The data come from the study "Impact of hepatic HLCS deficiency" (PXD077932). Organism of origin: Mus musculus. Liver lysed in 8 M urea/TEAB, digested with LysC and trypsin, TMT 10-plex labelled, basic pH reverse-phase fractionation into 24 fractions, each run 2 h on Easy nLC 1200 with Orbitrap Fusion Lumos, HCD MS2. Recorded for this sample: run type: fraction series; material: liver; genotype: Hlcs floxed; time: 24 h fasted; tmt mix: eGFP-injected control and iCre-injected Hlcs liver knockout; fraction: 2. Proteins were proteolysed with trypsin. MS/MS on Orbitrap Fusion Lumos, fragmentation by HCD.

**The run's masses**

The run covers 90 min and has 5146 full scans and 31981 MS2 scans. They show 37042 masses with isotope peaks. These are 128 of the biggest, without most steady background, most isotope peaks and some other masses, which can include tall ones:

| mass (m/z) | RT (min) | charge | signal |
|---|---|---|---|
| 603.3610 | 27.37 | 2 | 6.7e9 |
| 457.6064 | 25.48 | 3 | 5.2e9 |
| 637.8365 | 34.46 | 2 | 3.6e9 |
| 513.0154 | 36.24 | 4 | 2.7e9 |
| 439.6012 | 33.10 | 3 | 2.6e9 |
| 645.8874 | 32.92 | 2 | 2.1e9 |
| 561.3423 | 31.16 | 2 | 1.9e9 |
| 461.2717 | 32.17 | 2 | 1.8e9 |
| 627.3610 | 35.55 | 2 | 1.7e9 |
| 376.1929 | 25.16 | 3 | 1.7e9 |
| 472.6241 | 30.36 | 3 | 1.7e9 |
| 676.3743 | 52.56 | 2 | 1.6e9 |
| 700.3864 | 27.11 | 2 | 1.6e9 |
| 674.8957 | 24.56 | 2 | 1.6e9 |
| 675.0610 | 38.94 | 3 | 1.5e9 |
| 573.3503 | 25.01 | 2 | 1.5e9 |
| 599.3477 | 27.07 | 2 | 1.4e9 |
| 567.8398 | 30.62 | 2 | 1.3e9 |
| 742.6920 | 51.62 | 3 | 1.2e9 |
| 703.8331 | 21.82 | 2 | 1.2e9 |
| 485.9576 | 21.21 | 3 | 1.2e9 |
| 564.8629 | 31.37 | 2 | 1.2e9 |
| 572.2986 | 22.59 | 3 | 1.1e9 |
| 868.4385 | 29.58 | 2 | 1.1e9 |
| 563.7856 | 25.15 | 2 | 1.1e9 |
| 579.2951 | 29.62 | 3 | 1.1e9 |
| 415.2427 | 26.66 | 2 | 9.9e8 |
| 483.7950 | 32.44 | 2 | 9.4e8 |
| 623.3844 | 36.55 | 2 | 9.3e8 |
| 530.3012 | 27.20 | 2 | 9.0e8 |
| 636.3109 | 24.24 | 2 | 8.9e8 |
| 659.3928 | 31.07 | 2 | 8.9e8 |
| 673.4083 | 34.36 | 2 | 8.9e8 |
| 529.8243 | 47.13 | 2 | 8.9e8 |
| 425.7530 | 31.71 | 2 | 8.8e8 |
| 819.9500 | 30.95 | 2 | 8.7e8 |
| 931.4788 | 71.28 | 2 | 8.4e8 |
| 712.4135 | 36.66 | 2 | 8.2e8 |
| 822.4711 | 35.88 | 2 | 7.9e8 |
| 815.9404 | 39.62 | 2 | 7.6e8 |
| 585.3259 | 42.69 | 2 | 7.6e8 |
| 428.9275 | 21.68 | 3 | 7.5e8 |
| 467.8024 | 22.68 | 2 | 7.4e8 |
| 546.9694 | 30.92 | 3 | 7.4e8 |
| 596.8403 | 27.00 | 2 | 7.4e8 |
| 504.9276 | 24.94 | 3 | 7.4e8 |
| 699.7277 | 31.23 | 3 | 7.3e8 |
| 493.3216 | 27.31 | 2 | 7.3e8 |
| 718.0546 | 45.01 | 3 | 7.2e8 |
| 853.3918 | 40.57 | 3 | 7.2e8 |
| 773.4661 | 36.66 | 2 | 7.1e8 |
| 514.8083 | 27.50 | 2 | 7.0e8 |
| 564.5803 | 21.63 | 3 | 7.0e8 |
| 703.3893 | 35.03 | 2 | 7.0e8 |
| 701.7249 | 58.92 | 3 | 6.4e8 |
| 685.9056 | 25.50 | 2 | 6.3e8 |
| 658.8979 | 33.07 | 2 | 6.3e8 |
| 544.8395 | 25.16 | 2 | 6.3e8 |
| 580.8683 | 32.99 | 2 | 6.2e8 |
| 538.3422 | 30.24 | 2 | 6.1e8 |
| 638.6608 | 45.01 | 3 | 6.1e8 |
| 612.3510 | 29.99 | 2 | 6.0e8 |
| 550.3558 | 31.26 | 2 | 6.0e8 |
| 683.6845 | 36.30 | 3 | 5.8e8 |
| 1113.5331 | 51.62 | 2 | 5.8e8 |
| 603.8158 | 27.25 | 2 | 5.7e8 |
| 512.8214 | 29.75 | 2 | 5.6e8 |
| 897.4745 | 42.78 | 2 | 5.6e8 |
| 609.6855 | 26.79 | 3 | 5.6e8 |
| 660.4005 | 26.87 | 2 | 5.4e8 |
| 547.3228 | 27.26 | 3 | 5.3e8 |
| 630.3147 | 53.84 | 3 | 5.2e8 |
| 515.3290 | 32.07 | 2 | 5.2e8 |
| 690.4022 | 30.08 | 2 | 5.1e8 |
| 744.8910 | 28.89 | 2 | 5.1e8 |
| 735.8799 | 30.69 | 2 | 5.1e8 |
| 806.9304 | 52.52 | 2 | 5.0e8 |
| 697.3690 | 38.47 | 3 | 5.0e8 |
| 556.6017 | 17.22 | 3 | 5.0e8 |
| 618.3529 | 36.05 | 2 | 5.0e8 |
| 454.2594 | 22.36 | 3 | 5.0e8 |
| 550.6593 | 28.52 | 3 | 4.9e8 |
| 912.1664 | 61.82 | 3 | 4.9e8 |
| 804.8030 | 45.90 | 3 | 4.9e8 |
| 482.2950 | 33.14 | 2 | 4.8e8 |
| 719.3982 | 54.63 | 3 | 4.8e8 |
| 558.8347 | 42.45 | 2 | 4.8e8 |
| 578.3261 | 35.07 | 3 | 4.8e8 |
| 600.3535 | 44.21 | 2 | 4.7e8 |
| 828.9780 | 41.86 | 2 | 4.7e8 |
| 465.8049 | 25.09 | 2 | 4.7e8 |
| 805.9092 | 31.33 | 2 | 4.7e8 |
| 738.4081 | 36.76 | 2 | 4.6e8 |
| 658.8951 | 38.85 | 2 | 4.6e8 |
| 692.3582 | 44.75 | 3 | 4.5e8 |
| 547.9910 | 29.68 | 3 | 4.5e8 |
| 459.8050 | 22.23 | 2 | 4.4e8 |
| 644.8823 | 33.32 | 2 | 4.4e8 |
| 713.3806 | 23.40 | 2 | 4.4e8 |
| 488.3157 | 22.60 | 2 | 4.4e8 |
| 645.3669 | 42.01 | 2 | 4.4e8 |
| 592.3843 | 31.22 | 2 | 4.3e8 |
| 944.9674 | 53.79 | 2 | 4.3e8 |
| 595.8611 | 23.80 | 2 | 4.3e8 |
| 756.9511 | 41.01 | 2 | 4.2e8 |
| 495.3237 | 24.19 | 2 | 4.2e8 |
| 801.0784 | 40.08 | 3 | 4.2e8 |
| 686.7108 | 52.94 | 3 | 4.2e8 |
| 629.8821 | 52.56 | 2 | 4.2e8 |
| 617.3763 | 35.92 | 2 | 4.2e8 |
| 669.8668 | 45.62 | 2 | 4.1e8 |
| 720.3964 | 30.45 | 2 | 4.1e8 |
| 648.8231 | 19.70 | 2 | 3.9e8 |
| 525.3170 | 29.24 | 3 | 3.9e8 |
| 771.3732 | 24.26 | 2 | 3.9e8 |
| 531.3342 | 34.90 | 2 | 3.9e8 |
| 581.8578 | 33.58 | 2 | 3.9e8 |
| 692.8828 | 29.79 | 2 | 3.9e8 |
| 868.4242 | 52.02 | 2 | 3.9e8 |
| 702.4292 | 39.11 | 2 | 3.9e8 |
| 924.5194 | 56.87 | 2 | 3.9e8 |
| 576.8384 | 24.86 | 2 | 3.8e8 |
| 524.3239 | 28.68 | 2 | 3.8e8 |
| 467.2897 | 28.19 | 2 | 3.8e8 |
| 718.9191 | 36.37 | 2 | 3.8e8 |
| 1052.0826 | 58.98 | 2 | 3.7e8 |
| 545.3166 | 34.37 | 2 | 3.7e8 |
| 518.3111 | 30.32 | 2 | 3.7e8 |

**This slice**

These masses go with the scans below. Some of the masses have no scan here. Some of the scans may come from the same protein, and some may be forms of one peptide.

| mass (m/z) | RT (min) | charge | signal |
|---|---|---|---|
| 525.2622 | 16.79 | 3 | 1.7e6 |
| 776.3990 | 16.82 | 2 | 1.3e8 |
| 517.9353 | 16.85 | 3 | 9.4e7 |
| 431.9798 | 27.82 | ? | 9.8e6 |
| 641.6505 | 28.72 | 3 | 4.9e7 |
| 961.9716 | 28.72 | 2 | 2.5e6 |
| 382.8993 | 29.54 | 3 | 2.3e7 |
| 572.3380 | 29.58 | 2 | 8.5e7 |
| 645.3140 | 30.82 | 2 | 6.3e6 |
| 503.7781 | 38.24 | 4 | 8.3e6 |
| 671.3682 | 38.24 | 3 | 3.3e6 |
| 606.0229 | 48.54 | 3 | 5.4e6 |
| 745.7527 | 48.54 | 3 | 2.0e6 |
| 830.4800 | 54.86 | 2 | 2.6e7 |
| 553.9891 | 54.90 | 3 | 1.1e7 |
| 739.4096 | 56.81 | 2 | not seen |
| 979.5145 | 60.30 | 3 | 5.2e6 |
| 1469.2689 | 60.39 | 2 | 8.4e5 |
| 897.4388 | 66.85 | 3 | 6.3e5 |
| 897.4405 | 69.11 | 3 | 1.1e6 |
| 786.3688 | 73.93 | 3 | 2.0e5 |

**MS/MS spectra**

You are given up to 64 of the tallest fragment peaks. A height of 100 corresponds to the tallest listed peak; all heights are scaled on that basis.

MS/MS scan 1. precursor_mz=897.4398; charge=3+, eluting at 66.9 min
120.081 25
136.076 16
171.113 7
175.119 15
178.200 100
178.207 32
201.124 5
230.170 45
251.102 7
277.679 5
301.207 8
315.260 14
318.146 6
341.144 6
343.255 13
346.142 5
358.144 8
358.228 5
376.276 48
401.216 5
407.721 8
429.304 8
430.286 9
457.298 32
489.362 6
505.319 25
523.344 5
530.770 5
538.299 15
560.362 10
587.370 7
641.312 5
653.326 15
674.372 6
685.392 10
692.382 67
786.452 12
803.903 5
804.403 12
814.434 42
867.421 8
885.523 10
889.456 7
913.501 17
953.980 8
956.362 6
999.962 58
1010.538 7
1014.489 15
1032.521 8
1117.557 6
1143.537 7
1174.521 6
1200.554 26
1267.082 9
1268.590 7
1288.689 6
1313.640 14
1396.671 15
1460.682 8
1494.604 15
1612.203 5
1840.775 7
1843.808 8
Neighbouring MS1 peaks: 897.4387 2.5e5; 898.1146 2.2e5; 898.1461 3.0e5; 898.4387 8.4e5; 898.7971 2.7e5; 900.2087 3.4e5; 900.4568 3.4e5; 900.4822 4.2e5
Candidate: [TMT6plex]-AGVPMEVM[Oxidation]GLM[Oxidation]LGEFVDDYTVR
Confidence: 99%
Peak labels:
120.081 Imm-F
136.076 Imm-Y
175.119 y(1)
230.170 cleaved tag
301.207 b(1)
318.146 internal M[Oxidation]GL
358.144 internal PME
358.228 b(2)
429.304 a(3)
457.298 b(3)
538.299 y(4)
653.326 y(5)
685.392 b(5)
814.434 b(6)
867.421 y(7)
913.501 b(7)
1014.489 y(8)
1117.557 b(9)
1143.537 y(9)
1200.554 y(10)
1313.640 y(11)
1396.671 y(12)-CH4SO
1460.682 y(12)

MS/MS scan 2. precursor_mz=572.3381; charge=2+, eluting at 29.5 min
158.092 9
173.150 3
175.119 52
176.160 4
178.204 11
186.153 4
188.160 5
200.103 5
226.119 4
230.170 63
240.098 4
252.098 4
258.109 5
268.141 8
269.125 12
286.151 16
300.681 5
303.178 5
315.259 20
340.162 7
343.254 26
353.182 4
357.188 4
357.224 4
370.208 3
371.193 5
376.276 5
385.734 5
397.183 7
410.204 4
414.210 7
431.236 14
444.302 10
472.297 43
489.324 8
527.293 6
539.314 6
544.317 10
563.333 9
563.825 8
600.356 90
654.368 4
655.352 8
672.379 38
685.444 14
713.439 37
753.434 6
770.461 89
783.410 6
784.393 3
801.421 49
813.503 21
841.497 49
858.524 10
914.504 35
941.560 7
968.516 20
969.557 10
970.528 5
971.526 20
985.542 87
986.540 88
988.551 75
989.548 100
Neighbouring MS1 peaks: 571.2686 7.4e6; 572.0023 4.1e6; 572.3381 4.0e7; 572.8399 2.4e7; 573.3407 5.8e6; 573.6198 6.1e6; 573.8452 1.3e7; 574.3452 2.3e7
Candidate: [TMT6plex]-LEQLGAQR
Confidence: 99%
Peak labels:
158.092 y(1)-NH3
175.119 y(1)
200.103 internal AQ
230.170 cleaved tag
240.098 internal EQ-H2O
258.109 internal EQ
286.151 y(2)-NH3
303.178 y(2)
315.259 a(1)
343.254 b(1)
353.182 internal EQL-H2O
357.188 y(3)-NH3
370.208 internal QLGA
371.193 internal EQL
414.210 y(4)-NH3
431.236 y(4)
444.302 a(2)
472.297 b(2)
527.293 y(5)-NH3
544.317 y(5)
563.333 precursor-H2O²⁺
563.825 precursor-NH3²⁺
600.356 b(3)
655.352 y(6)-NH3
672.379 y(6)
685.444 a(4)
713.439 b(4)
753.434 b(5)-NH3
770.461 b(5)
783.410 y(7)-H2O
784.393 y(7)-NH3
801.421 y(7)
813.503 a(6)
841.497 b(6)
941.560 a(7)
969.557 b(7)

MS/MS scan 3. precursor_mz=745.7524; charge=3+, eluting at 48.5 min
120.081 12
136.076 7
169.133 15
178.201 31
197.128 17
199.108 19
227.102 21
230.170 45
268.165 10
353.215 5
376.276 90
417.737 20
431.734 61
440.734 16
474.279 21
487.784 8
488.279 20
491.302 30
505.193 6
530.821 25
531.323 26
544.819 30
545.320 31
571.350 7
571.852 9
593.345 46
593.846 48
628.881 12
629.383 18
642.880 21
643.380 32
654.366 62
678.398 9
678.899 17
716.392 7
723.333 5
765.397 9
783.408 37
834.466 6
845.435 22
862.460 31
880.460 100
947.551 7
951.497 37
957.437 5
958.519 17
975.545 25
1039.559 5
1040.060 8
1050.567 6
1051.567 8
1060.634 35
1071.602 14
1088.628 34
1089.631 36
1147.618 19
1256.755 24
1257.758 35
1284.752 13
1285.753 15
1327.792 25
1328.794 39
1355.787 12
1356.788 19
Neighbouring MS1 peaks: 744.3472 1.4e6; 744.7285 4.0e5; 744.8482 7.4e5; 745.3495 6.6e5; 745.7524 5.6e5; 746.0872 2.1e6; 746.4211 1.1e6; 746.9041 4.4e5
Candidate: [TMT6plex]-FAREEIIPVAPEYDK[TMT6plex]
Confidence: 99%
Peak labels:
120.081 Imm-F
136.076 Imm-Y
169.133 internal PV-CO
197.128 internal PV
199.108 internal PE-CO
227.102 internal PE
230.170 cleaved tag
268.165 internal PVA
376.276 y(1)
431.734 b(5)²⁺
440.734 y(5)²⁺
474.279 y(2)-NH3
488.279 b(6)²⁺
491.302 y(2)
505.193 internal PEYD
544.819 b(7)²⁺
545.320 b(7)²⁺ iso1
593.345 b(8)²⁺
593.846 b(8)²⁺ iso1
642.880 b(9)²⁺
643.380 b(9)²⁺ iso1
654.366 y(3)
678.398 b(10)²⁺
716.392 b(4)-NH3
765.397 y(4)-H2O
783.408 y(4)
834.466 a(5)
845.435 b(5)-NH3
862.460 b(5)
880.460 y(5)
947.551 a(6)
951.497 y(6)
958.519 b(6)-NH3
975.545 b(6)
1050.567 y(7)
1051.567 y(7) iso1
1060.634 a(7)
1071.602 b(7)-NH3
1088.628 b(7)
1089.631 b(7) iso1
1147.618 y(8)
1256.755 a(9)
1257.758 a(9) iso1
1284.752 b(9)
1285.753 b(9) iso1
1327.792 a(10)
1328.794 a(10) iso1
1355.787 b(10)
1356.788 b(10) iso1

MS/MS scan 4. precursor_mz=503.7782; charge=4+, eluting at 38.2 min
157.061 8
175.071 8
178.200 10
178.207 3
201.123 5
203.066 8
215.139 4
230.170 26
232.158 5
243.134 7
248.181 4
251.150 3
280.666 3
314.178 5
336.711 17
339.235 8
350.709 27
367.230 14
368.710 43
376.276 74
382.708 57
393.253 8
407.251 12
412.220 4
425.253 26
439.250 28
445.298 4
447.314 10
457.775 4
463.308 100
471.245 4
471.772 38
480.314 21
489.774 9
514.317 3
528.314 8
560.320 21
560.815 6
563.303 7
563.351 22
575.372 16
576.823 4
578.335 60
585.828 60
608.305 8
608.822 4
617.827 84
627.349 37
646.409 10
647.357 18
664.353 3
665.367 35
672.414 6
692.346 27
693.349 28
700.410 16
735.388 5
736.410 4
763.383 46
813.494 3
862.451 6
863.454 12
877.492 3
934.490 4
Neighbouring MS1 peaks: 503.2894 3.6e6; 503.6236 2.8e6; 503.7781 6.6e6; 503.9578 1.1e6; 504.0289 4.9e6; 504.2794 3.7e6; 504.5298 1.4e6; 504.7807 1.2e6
Candidate: [TMT6plex]-HLM[Oxidation]HLELDISDSK[TMT6plex]
Confidence: 99%
Peak labels:
175.071 internal SD-CO
201.123 internal IS
203.066 internal SD
215.139 internal LE-CO
230.170 cleaved tag
232.158 y(2)²⁺
243.134 internal LE
251.150 internal HL
280.666 y(3)-H2O²⁺
314.178 b(3)²⁺
339.235 a(1)
367.230 b(1)
376.276 y(1)
382.708 b(4)²⁺
412.220 b(8)³⁺
439.250 b(5)²⁺
445.298 y(2)-H2O
463.308 y(2)
471.245 internal LELD
480.314 b(2)
563.351 b(3)-CH4SO
578.335 y(3)
608.822 b(8)-H2O²⁺
617.827 b(8)²⁺
627.349 b(3)
647.357 y(4)-H2O
665.367 y(4)
700.410 b(4)-CH4SO
813.494 b(5)-CH4SO
877.492 b(5)
Apparently also in the isolation window: [TMT6plex]-GFEEAVAAGAK[TMT6plex], charge 3, m/z 503.29; its peaks: y(2) 447.314, b(3) 563.303, y(4) 575.372, y(5) 646.409, b(4) 692.346, b(5) 763.383, b(6) 862.451

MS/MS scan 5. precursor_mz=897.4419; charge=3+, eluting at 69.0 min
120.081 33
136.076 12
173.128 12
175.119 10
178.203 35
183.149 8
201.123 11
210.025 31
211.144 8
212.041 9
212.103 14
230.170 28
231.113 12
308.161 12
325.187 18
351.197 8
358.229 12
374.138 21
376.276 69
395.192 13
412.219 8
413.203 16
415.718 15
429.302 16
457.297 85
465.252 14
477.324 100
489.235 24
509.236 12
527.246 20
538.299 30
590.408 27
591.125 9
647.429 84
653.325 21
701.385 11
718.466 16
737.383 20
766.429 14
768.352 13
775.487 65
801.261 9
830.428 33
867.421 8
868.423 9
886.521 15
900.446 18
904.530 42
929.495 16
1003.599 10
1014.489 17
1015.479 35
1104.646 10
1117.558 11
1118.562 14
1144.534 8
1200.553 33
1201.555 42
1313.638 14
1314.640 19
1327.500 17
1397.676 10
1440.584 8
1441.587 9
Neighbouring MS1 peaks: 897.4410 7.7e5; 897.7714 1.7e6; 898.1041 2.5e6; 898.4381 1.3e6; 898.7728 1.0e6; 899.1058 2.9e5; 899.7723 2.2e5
Same precursor as scan 1, but 2 min later. A modification may sit on another residue here, which would move the fragments between the two sites. Recurring here: scan 1's b(9), y(1), y(4), y(5), y(7), y(8), y(10) and y(11).
Candidate: [TMT6plex]-AGVPM[Oxidation]EVMGLM[Oxidation]LGEFVDDYTVR
Confidence: 95%
Peak labels:
120.081 Imm-F
136.076 Imm-Y
175.119 y(1)
230.170 cleaved tag
358.229 b(2)
374.138 internal PM[Oxidation]E
429.302 a(3)
457.297 b(3)
538.299 y(4)
653.325 y(5)
701.385 b(5)
766.429 b(6)-CH4SO
768.352 y(6)
830.428 b(6)
867.421 y(7)
868.423 y(7) iso1
929.495 b(7)
1014.489 y(8)
1117.558 b(9)
1118.562 b(9) iso1
1200.553 y(10)
1201.555 y(10) iso1
1313.638 y(11)
1314.640 y(11) iso1

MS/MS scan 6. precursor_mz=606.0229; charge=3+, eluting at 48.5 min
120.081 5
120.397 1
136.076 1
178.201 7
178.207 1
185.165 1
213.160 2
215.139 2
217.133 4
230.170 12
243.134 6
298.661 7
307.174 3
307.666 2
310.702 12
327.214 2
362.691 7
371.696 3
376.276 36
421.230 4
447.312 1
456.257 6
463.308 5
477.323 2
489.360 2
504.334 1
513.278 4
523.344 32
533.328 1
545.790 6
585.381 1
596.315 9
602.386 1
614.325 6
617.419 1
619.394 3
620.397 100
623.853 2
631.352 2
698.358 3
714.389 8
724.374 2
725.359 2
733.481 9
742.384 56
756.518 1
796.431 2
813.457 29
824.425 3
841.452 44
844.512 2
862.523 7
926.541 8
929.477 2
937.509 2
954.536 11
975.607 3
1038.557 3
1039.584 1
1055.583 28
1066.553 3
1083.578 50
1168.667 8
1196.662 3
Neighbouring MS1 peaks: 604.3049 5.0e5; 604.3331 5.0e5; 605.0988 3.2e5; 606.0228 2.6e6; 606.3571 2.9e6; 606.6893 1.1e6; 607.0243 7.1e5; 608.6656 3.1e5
Candidate: RVAEGTQVLELPFK[TMT6plex]
Confidence: 99%
Peak labels:
120.081 b(2)-NH3²⁺
185.165 internal VL-CO
213.160 internal VL
215.139 internal LE-CO
230.170 cleaved tag
243.134 internal LE
298.661 b(6)-H2O²⁺
307.666 b(6)²⁺
310.702 y(3)²⁺
327.214 b(3)
362.691 b(7)-H2O²⁺
371.696 b(7)²⁺
376.276 y(1)
421.230 b(8)²⁺
456.257 b(4)
513.278 b(5)
523.344 y(2)
596.315 b(6)-H2O
602.386 y(3)-H2O
614.325 b(6)
620.397 y(3)
714.389 a(7)
724.374 b(7)-H2O
725.359 b(7)-NH3
733.481 y(4)
742.384 b(7)
813.457 a(8)
824.425 b(8)-NH3
841.452 b(8)
844.512 y(5)-H2O
862.523 y(5)
926.541 a(9)
937.509 b(9)-NH3
954.536 b(9)
975.607 y(6)
1055.583 a(10)
1066.553 b(10)-NH3
1083.578 b(10)
1168.667 a(11)
1196.662 b(11)

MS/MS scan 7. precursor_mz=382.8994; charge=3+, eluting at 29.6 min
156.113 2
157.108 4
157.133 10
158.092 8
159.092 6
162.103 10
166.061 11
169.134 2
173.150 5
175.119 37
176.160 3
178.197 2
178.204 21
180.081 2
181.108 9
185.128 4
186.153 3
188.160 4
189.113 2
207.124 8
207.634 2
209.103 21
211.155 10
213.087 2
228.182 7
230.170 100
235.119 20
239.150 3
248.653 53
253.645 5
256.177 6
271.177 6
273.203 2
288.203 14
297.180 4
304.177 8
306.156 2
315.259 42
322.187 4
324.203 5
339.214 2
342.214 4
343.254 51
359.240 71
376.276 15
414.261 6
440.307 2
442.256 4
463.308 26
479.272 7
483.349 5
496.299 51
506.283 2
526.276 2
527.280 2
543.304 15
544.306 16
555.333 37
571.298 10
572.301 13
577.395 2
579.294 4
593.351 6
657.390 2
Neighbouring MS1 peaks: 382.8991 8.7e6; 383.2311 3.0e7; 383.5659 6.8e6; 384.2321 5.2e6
Candidate: RVWELSK[TMT6plex]
Confidence: 70%
Other possibilities: something unlisted (30%)
Peak labels:
159.092 Imm-W
228.182 a(2)
230.170 cleaved tag
239.150 b(2)-NH3
256.177 b(2)
376.276 y(1)
414.261 a(3)
442.256 b(3)
463.308 y(2)
543.304 a(4)
571.298 b(4)

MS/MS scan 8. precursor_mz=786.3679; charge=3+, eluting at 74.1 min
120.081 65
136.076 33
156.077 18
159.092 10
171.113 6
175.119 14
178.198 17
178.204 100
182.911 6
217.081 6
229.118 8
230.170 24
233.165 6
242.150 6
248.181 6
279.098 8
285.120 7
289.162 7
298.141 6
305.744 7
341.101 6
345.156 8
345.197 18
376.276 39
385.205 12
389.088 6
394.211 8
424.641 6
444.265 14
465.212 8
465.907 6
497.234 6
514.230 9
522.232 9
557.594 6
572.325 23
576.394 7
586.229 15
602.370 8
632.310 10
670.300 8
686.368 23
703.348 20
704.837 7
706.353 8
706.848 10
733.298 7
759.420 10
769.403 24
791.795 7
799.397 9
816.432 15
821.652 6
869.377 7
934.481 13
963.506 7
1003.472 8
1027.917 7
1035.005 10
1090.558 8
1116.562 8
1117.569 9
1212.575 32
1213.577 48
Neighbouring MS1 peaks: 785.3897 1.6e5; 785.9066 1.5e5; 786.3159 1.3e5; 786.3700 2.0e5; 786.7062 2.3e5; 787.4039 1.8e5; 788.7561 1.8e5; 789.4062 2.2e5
Candidate: [TMT6plex]-DVQNTFYDIVAEFGPM[Oxidation]EH
Confidence: 98%
Peak labels:
120.081 Imm-F
136.076 Imm-Y
156.077 y(1)
230.170 cleaved tag
285.120 y(2)
345.197 b(1)
444.265 b(2)
465.212 y(4)-CH4SO
522.232 y(5)-CH4SO
572.325 b(3)
586.229 y(5)
686.368 b(4)
733.298 y(6)
769.403 b(5)-H2O
869.377 y(8)-CH4SO
934.481 b(6)
1212.575 b(8)
1213.577 b(8) iso1

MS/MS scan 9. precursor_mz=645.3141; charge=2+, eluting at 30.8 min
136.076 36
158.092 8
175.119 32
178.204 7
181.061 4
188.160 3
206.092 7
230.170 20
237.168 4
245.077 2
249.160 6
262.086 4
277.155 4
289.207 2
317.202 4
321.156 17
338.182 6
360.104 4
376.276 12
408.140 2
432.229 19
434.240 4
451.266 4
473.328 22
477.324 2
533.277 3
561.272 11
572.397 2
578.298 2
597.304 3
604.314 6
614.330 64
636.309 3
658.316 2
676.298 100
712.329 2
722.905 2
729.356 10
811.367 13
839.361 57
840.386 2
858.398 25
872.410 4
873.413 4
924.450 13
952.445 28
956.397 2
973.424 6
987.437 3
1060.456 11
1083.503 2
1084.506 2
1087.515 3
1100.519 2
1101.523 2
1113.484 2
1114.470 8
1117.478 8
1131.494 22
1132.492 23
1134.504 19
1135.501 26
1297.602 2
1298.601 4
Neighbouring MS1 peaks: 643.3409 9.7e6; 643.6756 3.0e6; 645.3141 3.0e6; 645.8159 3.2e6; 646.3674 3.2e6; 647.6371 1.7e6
Candidate: [TMT6plex]-SDEDYLYR
Confidence: 99%
Peak labels:
136.076 Imm-Y
158.092 y(1)-NH3
175.119 y(1)
230.170 cleaved tag
245.077 internal DE
249.160 internal YL-CO
277.155 internal YL
289.207 a(1)
317.202 b(1)
321.156 y(2)-NH3
338.182 y(2)
360.104 internal DED
408.140 internal EDY
432.229 b(2)
434.240 y(3)-NH3
451.266 y(3)
533.277 a(3)
561.272 b(3)
597.304 y(4)-NH3
614.330 y(4)
636.309 precursor-H2O²⁺
676.298 b(4)
712.329 y(5)-NH3
729.356 y(5)
811.367 a(5)
839.361 b(5)
840.386 y(6)-H2O
858.398 y(6)
924.450 a(6)
952.445 b(6)
956.397 y(7)-NH3
973.424 y(7)

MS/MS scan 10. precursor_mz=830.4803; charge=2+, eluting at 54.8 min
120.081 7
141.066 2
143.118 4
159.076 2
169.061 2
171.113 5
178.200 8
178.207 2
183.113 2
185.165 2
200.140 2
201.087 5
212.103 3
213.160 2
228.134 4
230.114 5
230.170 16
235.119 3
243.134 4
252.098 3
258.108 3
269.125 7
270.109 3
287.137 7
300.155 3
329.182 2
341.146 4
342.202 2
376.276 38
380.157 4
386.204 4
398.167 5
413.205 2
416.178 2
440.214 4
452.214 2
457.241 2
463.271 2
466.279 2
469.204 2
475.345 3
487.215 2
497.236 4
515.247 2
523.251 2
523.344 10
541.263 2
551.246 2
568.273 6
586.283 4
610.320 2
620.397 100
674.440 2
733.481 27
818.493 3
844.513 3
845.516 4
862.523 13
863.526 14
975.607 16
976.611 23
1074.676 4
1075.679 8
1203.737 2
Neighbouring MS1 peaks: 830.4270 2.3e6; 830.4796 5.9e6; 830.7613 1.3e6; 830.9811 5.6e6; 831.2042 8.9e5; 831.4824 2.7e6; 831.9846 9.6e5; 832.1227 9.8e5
Relative to scan 6, the neutral mass is about 156.10 Da lighter. The peaks in common include that scan's y(1), y(2), y(3), y(4), y(5) and y(6). Moved by the same mass: scan 6's b(3) to 171.113 (b(2) here), b(4) to 300.155 (b(3) here), b(7) to 586.283 (b(6) here).
Candidate: VAEGTQVLELPFK[TMT6plex]
Confidence: 99%
Peak labels:
120.081 Imm-F
141.066 internal GT-H2O
143.118 a(2)
159.076 internal GT
171.113 b(2)
185.165 internal VL-CO
200.140 internal QV-CO
201.087 internal AE
212.103 internal TQ-H2O
213.160 internal VL
228.134 internal QV
230.114 internal TQ
230.170 cleaved tag
243.134 internal LE
258.108 internal AEG
269.125 internal GTQ-H2O
287.137 internal GTQ
300.155 b(3)
329.182 internal TQV
342.202 internal VLE
376.276 y(1)
386.204 internal GTQV
416.178 internal EGTQ
440.214 b(5)-H2O
523.344 y(2)
568.273 b(6)-H2O
586.283 b(6)
620.397 y(3)
733.481 y(4)
844.513 y(5)-H2O
862.523 y(5)
863.526 y(5) iso1
975.607 y(6)
1074.676 y(7)

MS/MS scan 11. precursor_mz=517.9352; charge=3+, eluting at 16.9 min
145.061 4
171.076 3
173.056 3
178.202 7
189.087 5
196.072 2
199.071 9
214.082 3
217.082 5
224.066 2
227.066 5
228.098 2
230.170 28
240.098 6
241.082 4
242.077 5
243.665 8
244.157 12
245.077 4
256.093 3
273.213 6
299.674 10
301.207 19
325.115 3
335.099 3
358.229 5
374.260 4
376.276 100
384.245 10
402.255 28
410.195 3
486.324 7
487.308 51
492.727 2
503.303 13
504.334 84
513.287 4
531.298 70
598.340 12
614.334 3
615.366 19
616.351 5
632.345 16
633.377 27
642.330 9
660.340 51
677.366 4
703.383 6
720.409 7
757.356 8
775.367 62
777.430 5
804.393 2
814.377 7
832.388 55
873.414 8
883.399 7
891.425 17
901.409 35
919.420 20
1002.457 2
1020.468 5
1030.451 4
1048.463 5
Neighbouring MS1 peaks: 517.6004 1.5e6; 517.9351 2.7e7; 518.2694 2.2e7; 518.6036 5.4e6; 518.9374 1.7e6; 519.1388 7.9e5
Candidate: [TMT6plex]-ATEEDGSEQK[TMT6plex]
Confidence: 99%
Peak labels:
145.061 internal GS
173.056 internal DG
189.087 internal SE-CO
199.071 internal SE-H2O
217.082 internal SE
227.066 internal ED-H2O
230.170 cleaved tag
244.157 y(2)-NH3²⁺
245.077 internal ED
273.213 a(1)
301.207 b(1)
374.260 a(2)
376.276 y(1)
384.245 b(2)-H2O
402.255 b(2)
486.324 y(2)-H2O
487.308 y(2)-NH3
503.303 a(3)
504.334 y(2)
513.287 b(3)-H2O
531.298 b(3)
615.366 y(3)-H2O
616.351 y(3)-NH3
632.345 a(4)
633.377 y(3)
642.330 b(4)-H2O
660.340 b(4)
703.383 y(4)-NH3
720.409 y(4)
757.356 b(5)-H2O
775.367 b(5)
777.430 y(5)
804.393 a(6)
814.377 b(6)-H2O
832.388 b(6)
891.425 a(7)
901.409 b(7)-H2O
919.420 b(7)
1020.468 a(8)
1030.451 b(8)-H2O
1048.463 b(8)

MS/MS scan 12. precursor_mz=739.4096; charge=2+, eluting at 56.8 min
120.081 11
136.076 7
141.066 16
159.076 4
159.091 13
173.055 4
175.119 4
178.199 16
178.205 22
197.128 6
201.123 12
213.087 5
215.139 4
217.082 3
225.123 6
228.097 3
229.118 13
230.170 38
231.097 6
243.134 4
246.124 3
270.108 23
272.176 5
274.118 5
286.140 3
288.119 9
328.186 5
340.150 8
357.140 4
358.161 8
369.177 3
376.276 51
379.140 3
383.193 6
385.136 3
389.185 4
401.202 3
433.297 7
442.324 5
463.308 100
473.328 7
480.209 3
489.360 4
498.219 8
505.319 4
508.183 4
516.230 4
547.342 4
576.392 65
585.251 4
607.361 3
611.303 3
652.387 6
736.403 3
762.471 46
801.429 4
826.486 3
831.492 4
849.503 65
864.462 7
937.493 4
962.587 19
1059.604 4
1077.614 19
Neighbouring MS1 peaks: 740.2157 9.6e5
Candidate: GTELDLSWISK[TMT6plex]
Confidence: 99%
Peak labels:
141.066 b(2)-H2O
159.076 b(2)
159.091 Imm-W
201.123 internal LS
213.087 internal TE-H2O
215.139 internal EL-CO
225.123 internal EL-H2O
229.118 internal LD
230.170 cleaved tag
231.097 internal TE
243.134 internal EL
246.124 internal SW-CO
270.108 b(3)-H2O
274.118 internal SW
288.119 b(3)
340.150 internal ELD-H2O
358.161 internal ELD
376.276 y(1)
383.193 b(4)-H2O
401.202 b(4)
463.308 y(2)
498.219 b(5)-H2O
516.230 b(5)
576.392 y(3)
611.303 b(6)-H2O
762.471 y(4)
831.492 y(5)-H2O
849.503 y(5)
962.587 y(6)
1059.604 y(7)-H2O
1077.614 y(7)

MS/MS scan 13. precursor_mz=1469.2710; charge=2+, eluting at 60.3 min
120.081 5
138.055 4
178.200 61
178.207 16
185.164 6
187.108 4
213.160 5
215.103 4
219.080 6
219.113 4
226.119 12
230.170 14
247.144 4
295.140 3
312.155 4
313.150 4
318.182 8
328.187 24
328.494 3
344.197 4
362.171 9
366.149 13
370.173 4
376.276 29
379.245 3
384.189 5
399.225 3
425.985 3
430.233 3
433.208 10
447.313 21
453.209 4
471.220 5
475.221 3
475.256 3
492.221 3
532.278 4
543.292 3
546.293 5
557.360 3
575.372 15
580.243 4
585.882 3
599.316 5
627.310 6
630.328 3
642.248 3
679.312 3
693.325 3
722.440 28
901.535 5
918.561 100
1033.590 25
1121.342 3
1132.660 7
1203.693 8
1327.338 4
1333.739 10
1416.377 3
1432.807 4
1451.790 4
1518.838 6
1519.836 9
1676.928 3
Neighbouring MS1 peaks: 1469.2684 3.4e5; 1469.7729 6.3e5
Candidate: [TMT6plex]-DVFAMPQSGTGVSVEAVDPVFQAK[TMT6plex]
Confidence: 90%
Peak labels:
120.081 Imm-F
187.108 internal VS
215.103 internal VD
219.113 internal FA
226.119 internal PQ
230.170 cleaved tag
247.144 internal VF
295.140 internal PQS-H2O
312.155 internal VDP
313.150 internal PQS
318.182 internal VFA
344.197 internal PVF
370.173 internal PQSG
376.276 y(1)
399.225 internal VEAV
447.313 y(2)
471.220 internal PQSGT
543.292 internal PVFQA
557.360 y(3)-H2O
575.372 y(3)
722.440 y(4)
901.535 y(6)-NH3
918.561 y(6)
1033.590 y(7)
1132.660 y(8)
1203.693 y(9)
1518.838 y(12)
1519.836 y(12) iso1

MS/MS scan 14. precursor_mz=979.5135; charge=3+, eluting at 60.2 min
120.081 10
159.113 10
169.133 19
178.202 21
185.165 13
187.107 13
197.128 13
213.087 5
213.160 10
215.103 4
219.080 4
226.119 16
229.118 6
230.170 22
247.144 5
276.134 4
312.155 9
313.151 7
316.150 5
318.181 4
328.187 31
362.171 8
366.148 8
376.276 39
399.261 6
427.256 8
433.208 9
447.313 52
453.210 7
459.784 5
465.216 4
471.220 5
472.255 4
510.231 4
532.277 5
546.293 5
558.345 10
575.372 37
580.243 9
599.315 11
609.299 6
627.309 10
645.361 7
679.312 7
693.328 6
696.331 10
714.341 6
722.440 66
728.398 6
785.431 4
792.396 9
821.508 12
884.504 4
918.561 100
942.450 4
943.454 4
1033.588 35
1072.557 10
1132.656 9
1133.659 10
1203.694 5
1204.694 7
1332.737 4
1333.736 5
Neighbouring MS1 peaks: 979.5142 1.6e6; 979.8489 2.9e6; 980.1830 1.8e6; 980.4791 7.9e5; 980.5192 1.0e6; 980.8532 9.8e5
Relative to scan 13, this peptide measures about 1.01 Da lighter. The peaks in common include that scan's y(1), y(2), y(3), y(4), y(6), y(7), y(8) and y(9).
Candidate: VIDVFAM[Oxidation]PQSGTGVSVEAVDPVFQAK[TMT6plex]
Confidence: 99%
Peak labels:
120.081 Imm-F
159.113 internal VS-CO
169.133 internal PV-CO
185.165 a(2)
187.107 internal VS
197.128 internal PV
213.087 internal DP
213.160 b(2)
215.103 internal DV
219.080 internal AM[Oxidation]
226.119 internal PQ
229.118 internal ID
230.170 cleaved tag
247.144 internal VF
276.134 internal FQ
312.155 internal VDP
313.151 internal PQS
316.150 internal SVE
318.181 internal VFA
328.187 b(3)
362.171 internal DVF
366.148 internal FAM[Oxidation]
376.276 y(1)
399.261 a(4)
427.256 b(4)
433.208 internal DVFA
447.313 y(2)
459.784 y(6)²⁺
465.216 internal VFAM[Oxidation]
471.220 internal PQSGT
472.255 internal PVFQ
558.345 y(3)-NH3
575.372 y(3)
645.361 b(6)
722.440 y(4)
728.398 b(7)-CH4SO
792.396 b(7)
821.508 y(5)
918.561 y(6)
1033.588 y(7)
1132.656 y(8)
1133.659 y(8) iso1
1203.694 y(9)
1204.694 y(9) iso1
1332.737 y(10)
1333.736 y(10) iso1

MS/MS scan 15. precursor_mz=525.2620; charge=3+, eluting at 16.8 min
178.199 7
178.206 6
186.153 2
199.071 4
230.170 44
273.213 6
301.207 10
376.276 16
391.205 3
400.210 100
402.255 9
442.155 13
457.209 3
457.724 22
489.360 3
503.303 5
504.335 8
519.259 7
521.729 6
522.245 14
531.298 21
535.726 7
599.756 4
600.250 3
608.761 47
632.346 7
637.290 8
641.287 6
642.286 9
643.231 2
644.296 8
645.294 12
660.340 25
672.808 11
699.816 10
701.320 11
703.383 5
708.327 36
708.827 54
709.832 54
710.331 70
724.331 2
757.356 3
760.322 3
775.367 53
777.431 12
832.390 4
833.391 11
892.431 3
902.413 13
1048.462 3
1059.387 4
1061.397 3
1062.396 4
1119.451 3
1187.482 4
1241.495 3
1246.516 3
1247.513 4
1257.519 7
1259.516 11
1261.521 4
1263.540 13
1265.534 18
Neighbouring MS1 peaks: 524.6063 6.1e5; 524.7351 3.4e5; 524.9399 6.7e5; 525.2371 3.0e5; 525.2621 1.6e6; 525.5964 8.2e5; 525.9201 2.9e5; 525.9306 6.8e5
Relative to scan 11, this peptide measures about 21.98 Da heavier. Shared peaks include that scan's b(1), b(2), b(3), b(4), b(5), b(6), y(1) and y(2).
Candidate: [TMT6plex]-ATEEDGSEQK[TMT6plex], carrying a sodium ion in place of a proton (+21.982 Da) at an undetermined site
Confidence: 90%
Peak labels:
230.170 cleaved tag
273.213 a(1)
301.207 b(1)
376.276 y(1)
391.205 y(5)-H2O²⁺
400.210 y(5)²⁺
402.255 b(2)
457.724 y(6)²⁺
503.303 a(3)
504.335 y(2)
519.259 precursor-H2O³⁺
522.245 y(7)²⁺
531.298 b(3)
632.346 a(4)
637.290 y(9)²⁺
660.340 b(4)
757.356 b(5)-H2O
775.367 b(5)
832.390 b(6)

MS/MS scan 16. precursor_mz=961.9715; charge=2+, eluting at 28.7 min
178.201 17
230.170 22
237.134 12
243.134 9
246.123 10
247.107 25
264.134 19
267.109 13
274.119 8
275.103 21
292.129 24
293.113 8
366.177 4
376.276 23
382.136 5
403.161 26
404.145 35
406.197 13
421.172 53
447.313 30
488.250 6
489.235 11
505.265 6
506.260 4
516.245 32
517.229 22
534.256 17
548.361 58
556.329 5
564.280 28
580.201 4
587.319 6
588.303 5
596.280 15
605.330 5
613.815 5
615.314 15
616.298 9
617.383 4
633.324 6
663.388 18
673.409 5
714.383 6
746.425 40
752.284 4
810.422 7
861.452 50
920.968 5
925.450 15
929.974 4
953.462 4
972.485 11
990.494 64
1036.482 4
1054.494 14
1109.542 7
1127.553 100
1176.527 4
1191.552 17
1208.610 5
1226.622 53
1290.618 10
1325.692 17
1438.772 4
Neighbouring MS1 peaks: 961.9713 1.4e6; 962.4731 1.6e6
Candidate: QYELVVHEDM[Oxidation]DTAK[TMT6plex]
Confidence: 99%
Peak labels:
230.170 cleaved tag
237.134 internal VH
243.134 internal EL
264.134 a(2)
267.109 internal HE
274.119 b(2)-H2O
275.103 b(2)-NH3
292.129 b(2)
293.113 internal YE
366.177 internal VHE
376.276 y(1)
382.136 internal HED
403.161 b(3)-H2O
404.145 b(3)-NH3
406.197 internal YEL
421.172 b(3)
447.313 y(2)
505.265 internal YELV
506.260 a(4)
516.245 b(4)-H2O
517.229 b(4)-NH3
534.256 b(4)
548.361 y(3)
564.280 y(8)-CH4SO²⁺
596.280 y(8)²⁺
605.330 a(5)
615.314 b(5)-H2O
616.298 b(5)-NH3
633.324 b(5)
663.388 y(4)
714.383 b(6)-H2O
746.425 y(5)-CH4SO
810.422 y(5)
861.452 y(6)-CH4SO
925.450 y(6)
929.974 precursor-CH4SO²⁺
953.462 precursor-NH3²⁺
990.494 y(7)-CH4SO
1036.482 y(7)-H2O
1054.494 y(7)
1127.553 y(8)-CH4SO
1191.552 y(8)
1226.622 y(9)-CH4SO
1290.618 y(9)
1325.692 y(10)-CH4SO
1438.772 y(11)-CH4SO

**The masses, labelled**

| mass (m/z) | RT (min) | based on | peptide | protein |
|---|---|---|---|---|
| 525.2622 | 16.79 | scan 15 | [TMT6plex]-ATEEDGSEQK[TMT6plex] + a sodium ion in place of a proton (+21.982 Da) (site open) | Serpinc1 |
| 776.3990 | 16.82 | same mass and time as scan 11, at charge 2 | [TMT6plex]-ATEEDGSEQK[TMT6plex] | Serpinc1 |
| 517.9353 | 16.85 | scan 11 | [TMT6plex]-ATEEDGSEQK[TMT6plex] | Serpinc1 |
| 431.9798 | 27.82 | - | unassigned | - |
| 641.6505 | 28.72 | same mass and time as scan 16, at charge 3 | QYELVVHEDM[Oxidation]DTAK[TMT6plex] | Por |
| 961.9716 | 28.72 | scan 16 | QYELVVHEDM[Oxidation]DTAK[TMT6plex] | Por |
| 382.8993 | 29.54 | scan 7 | RVWELSK[TMT6plex] (uncertain) | Serpinc1, if the peptide is right |
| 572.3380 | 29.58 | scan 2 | [TMT6plex]-LEQLGAQR | Por |
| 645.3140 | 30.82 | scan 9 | [TMT6plex]-SDEDYLYR | Por |
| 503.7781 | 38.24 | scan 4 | [TMT6plex]-HLM[Oxidation]HLELDISDSK[TMT6plex] | Por |
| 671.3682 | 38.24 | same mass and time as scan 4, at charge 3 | [TMT6plex]-HLM[Oxidation]HLELDISDSK[TMT6plex] | Por |
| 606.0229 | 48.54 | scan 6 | RVAEGTQVLELPFK[TMT6plex] | Serpinc1 |
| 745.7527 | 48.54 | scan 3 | [TMT6plex]-FAREEIIPVAPEYDK[TMT6plex] | Acadm |
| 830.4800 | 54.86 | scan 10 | VAEGTQVLELPFK[TMT6plex] | Serpinc1 |
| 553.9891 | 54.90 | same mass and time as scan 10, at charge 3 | VAEGTQVLELPFK[TMT6plex] | Serpinc1 |
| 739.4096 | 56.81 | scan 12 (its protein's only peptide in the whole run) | GTELDLSWISK[TMT6plex] | Dera (rests on one peptide) |
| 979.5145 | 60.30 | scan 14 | VIDVFAM[Oxidation]PQSGTGVSVEAVDPVFQAK[TMT6plex] | Psmd14 |
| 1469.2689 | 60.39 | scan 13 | [TMT6plex]-DVFAMPQSGTGVSVEAVDPVFQAK[TMT6plex] | Psmd14 |
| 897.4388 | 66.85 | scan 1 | [TMT6plex]-AGVPMEVM[Oxidation]GLM[Oxidation]LGEFVDDYTVR | Psmd14 |
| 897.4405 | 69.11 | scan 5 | [TMT6plex]-AGVPM[Oxidation]EVMGLM[Oxidation]LGEFVDDYTVR | Psmd14 |
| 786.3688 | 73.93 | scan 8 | [TMT6plex]-DVQNTFYDIVAEFGPM[Oxidation]EH | Por |

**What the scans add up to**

- Scans 1, 5, 13 and 14: 3 peptides of 26S proteasome non-ATPase regulatory subunit 14 (Psmd14, O35593). These scans cover residues 47-94 of its 310 residues.
- Scans 2, 4, 8, 9 and 16: 5 peptides of NADPH--cytochrome P450 reductase (Por, P37040). These scans cover residues 192-199, 244-257, 299-311, 569-576 and 639-656 of its 678 residues.
- Scans 6, 10, 11 and 15: 3 peptides of Antithrombin-III (Serpinc1, P32261). These scans cover residues 63-72 and 295-308 of its 465 residues. Scan 7 may belong here too.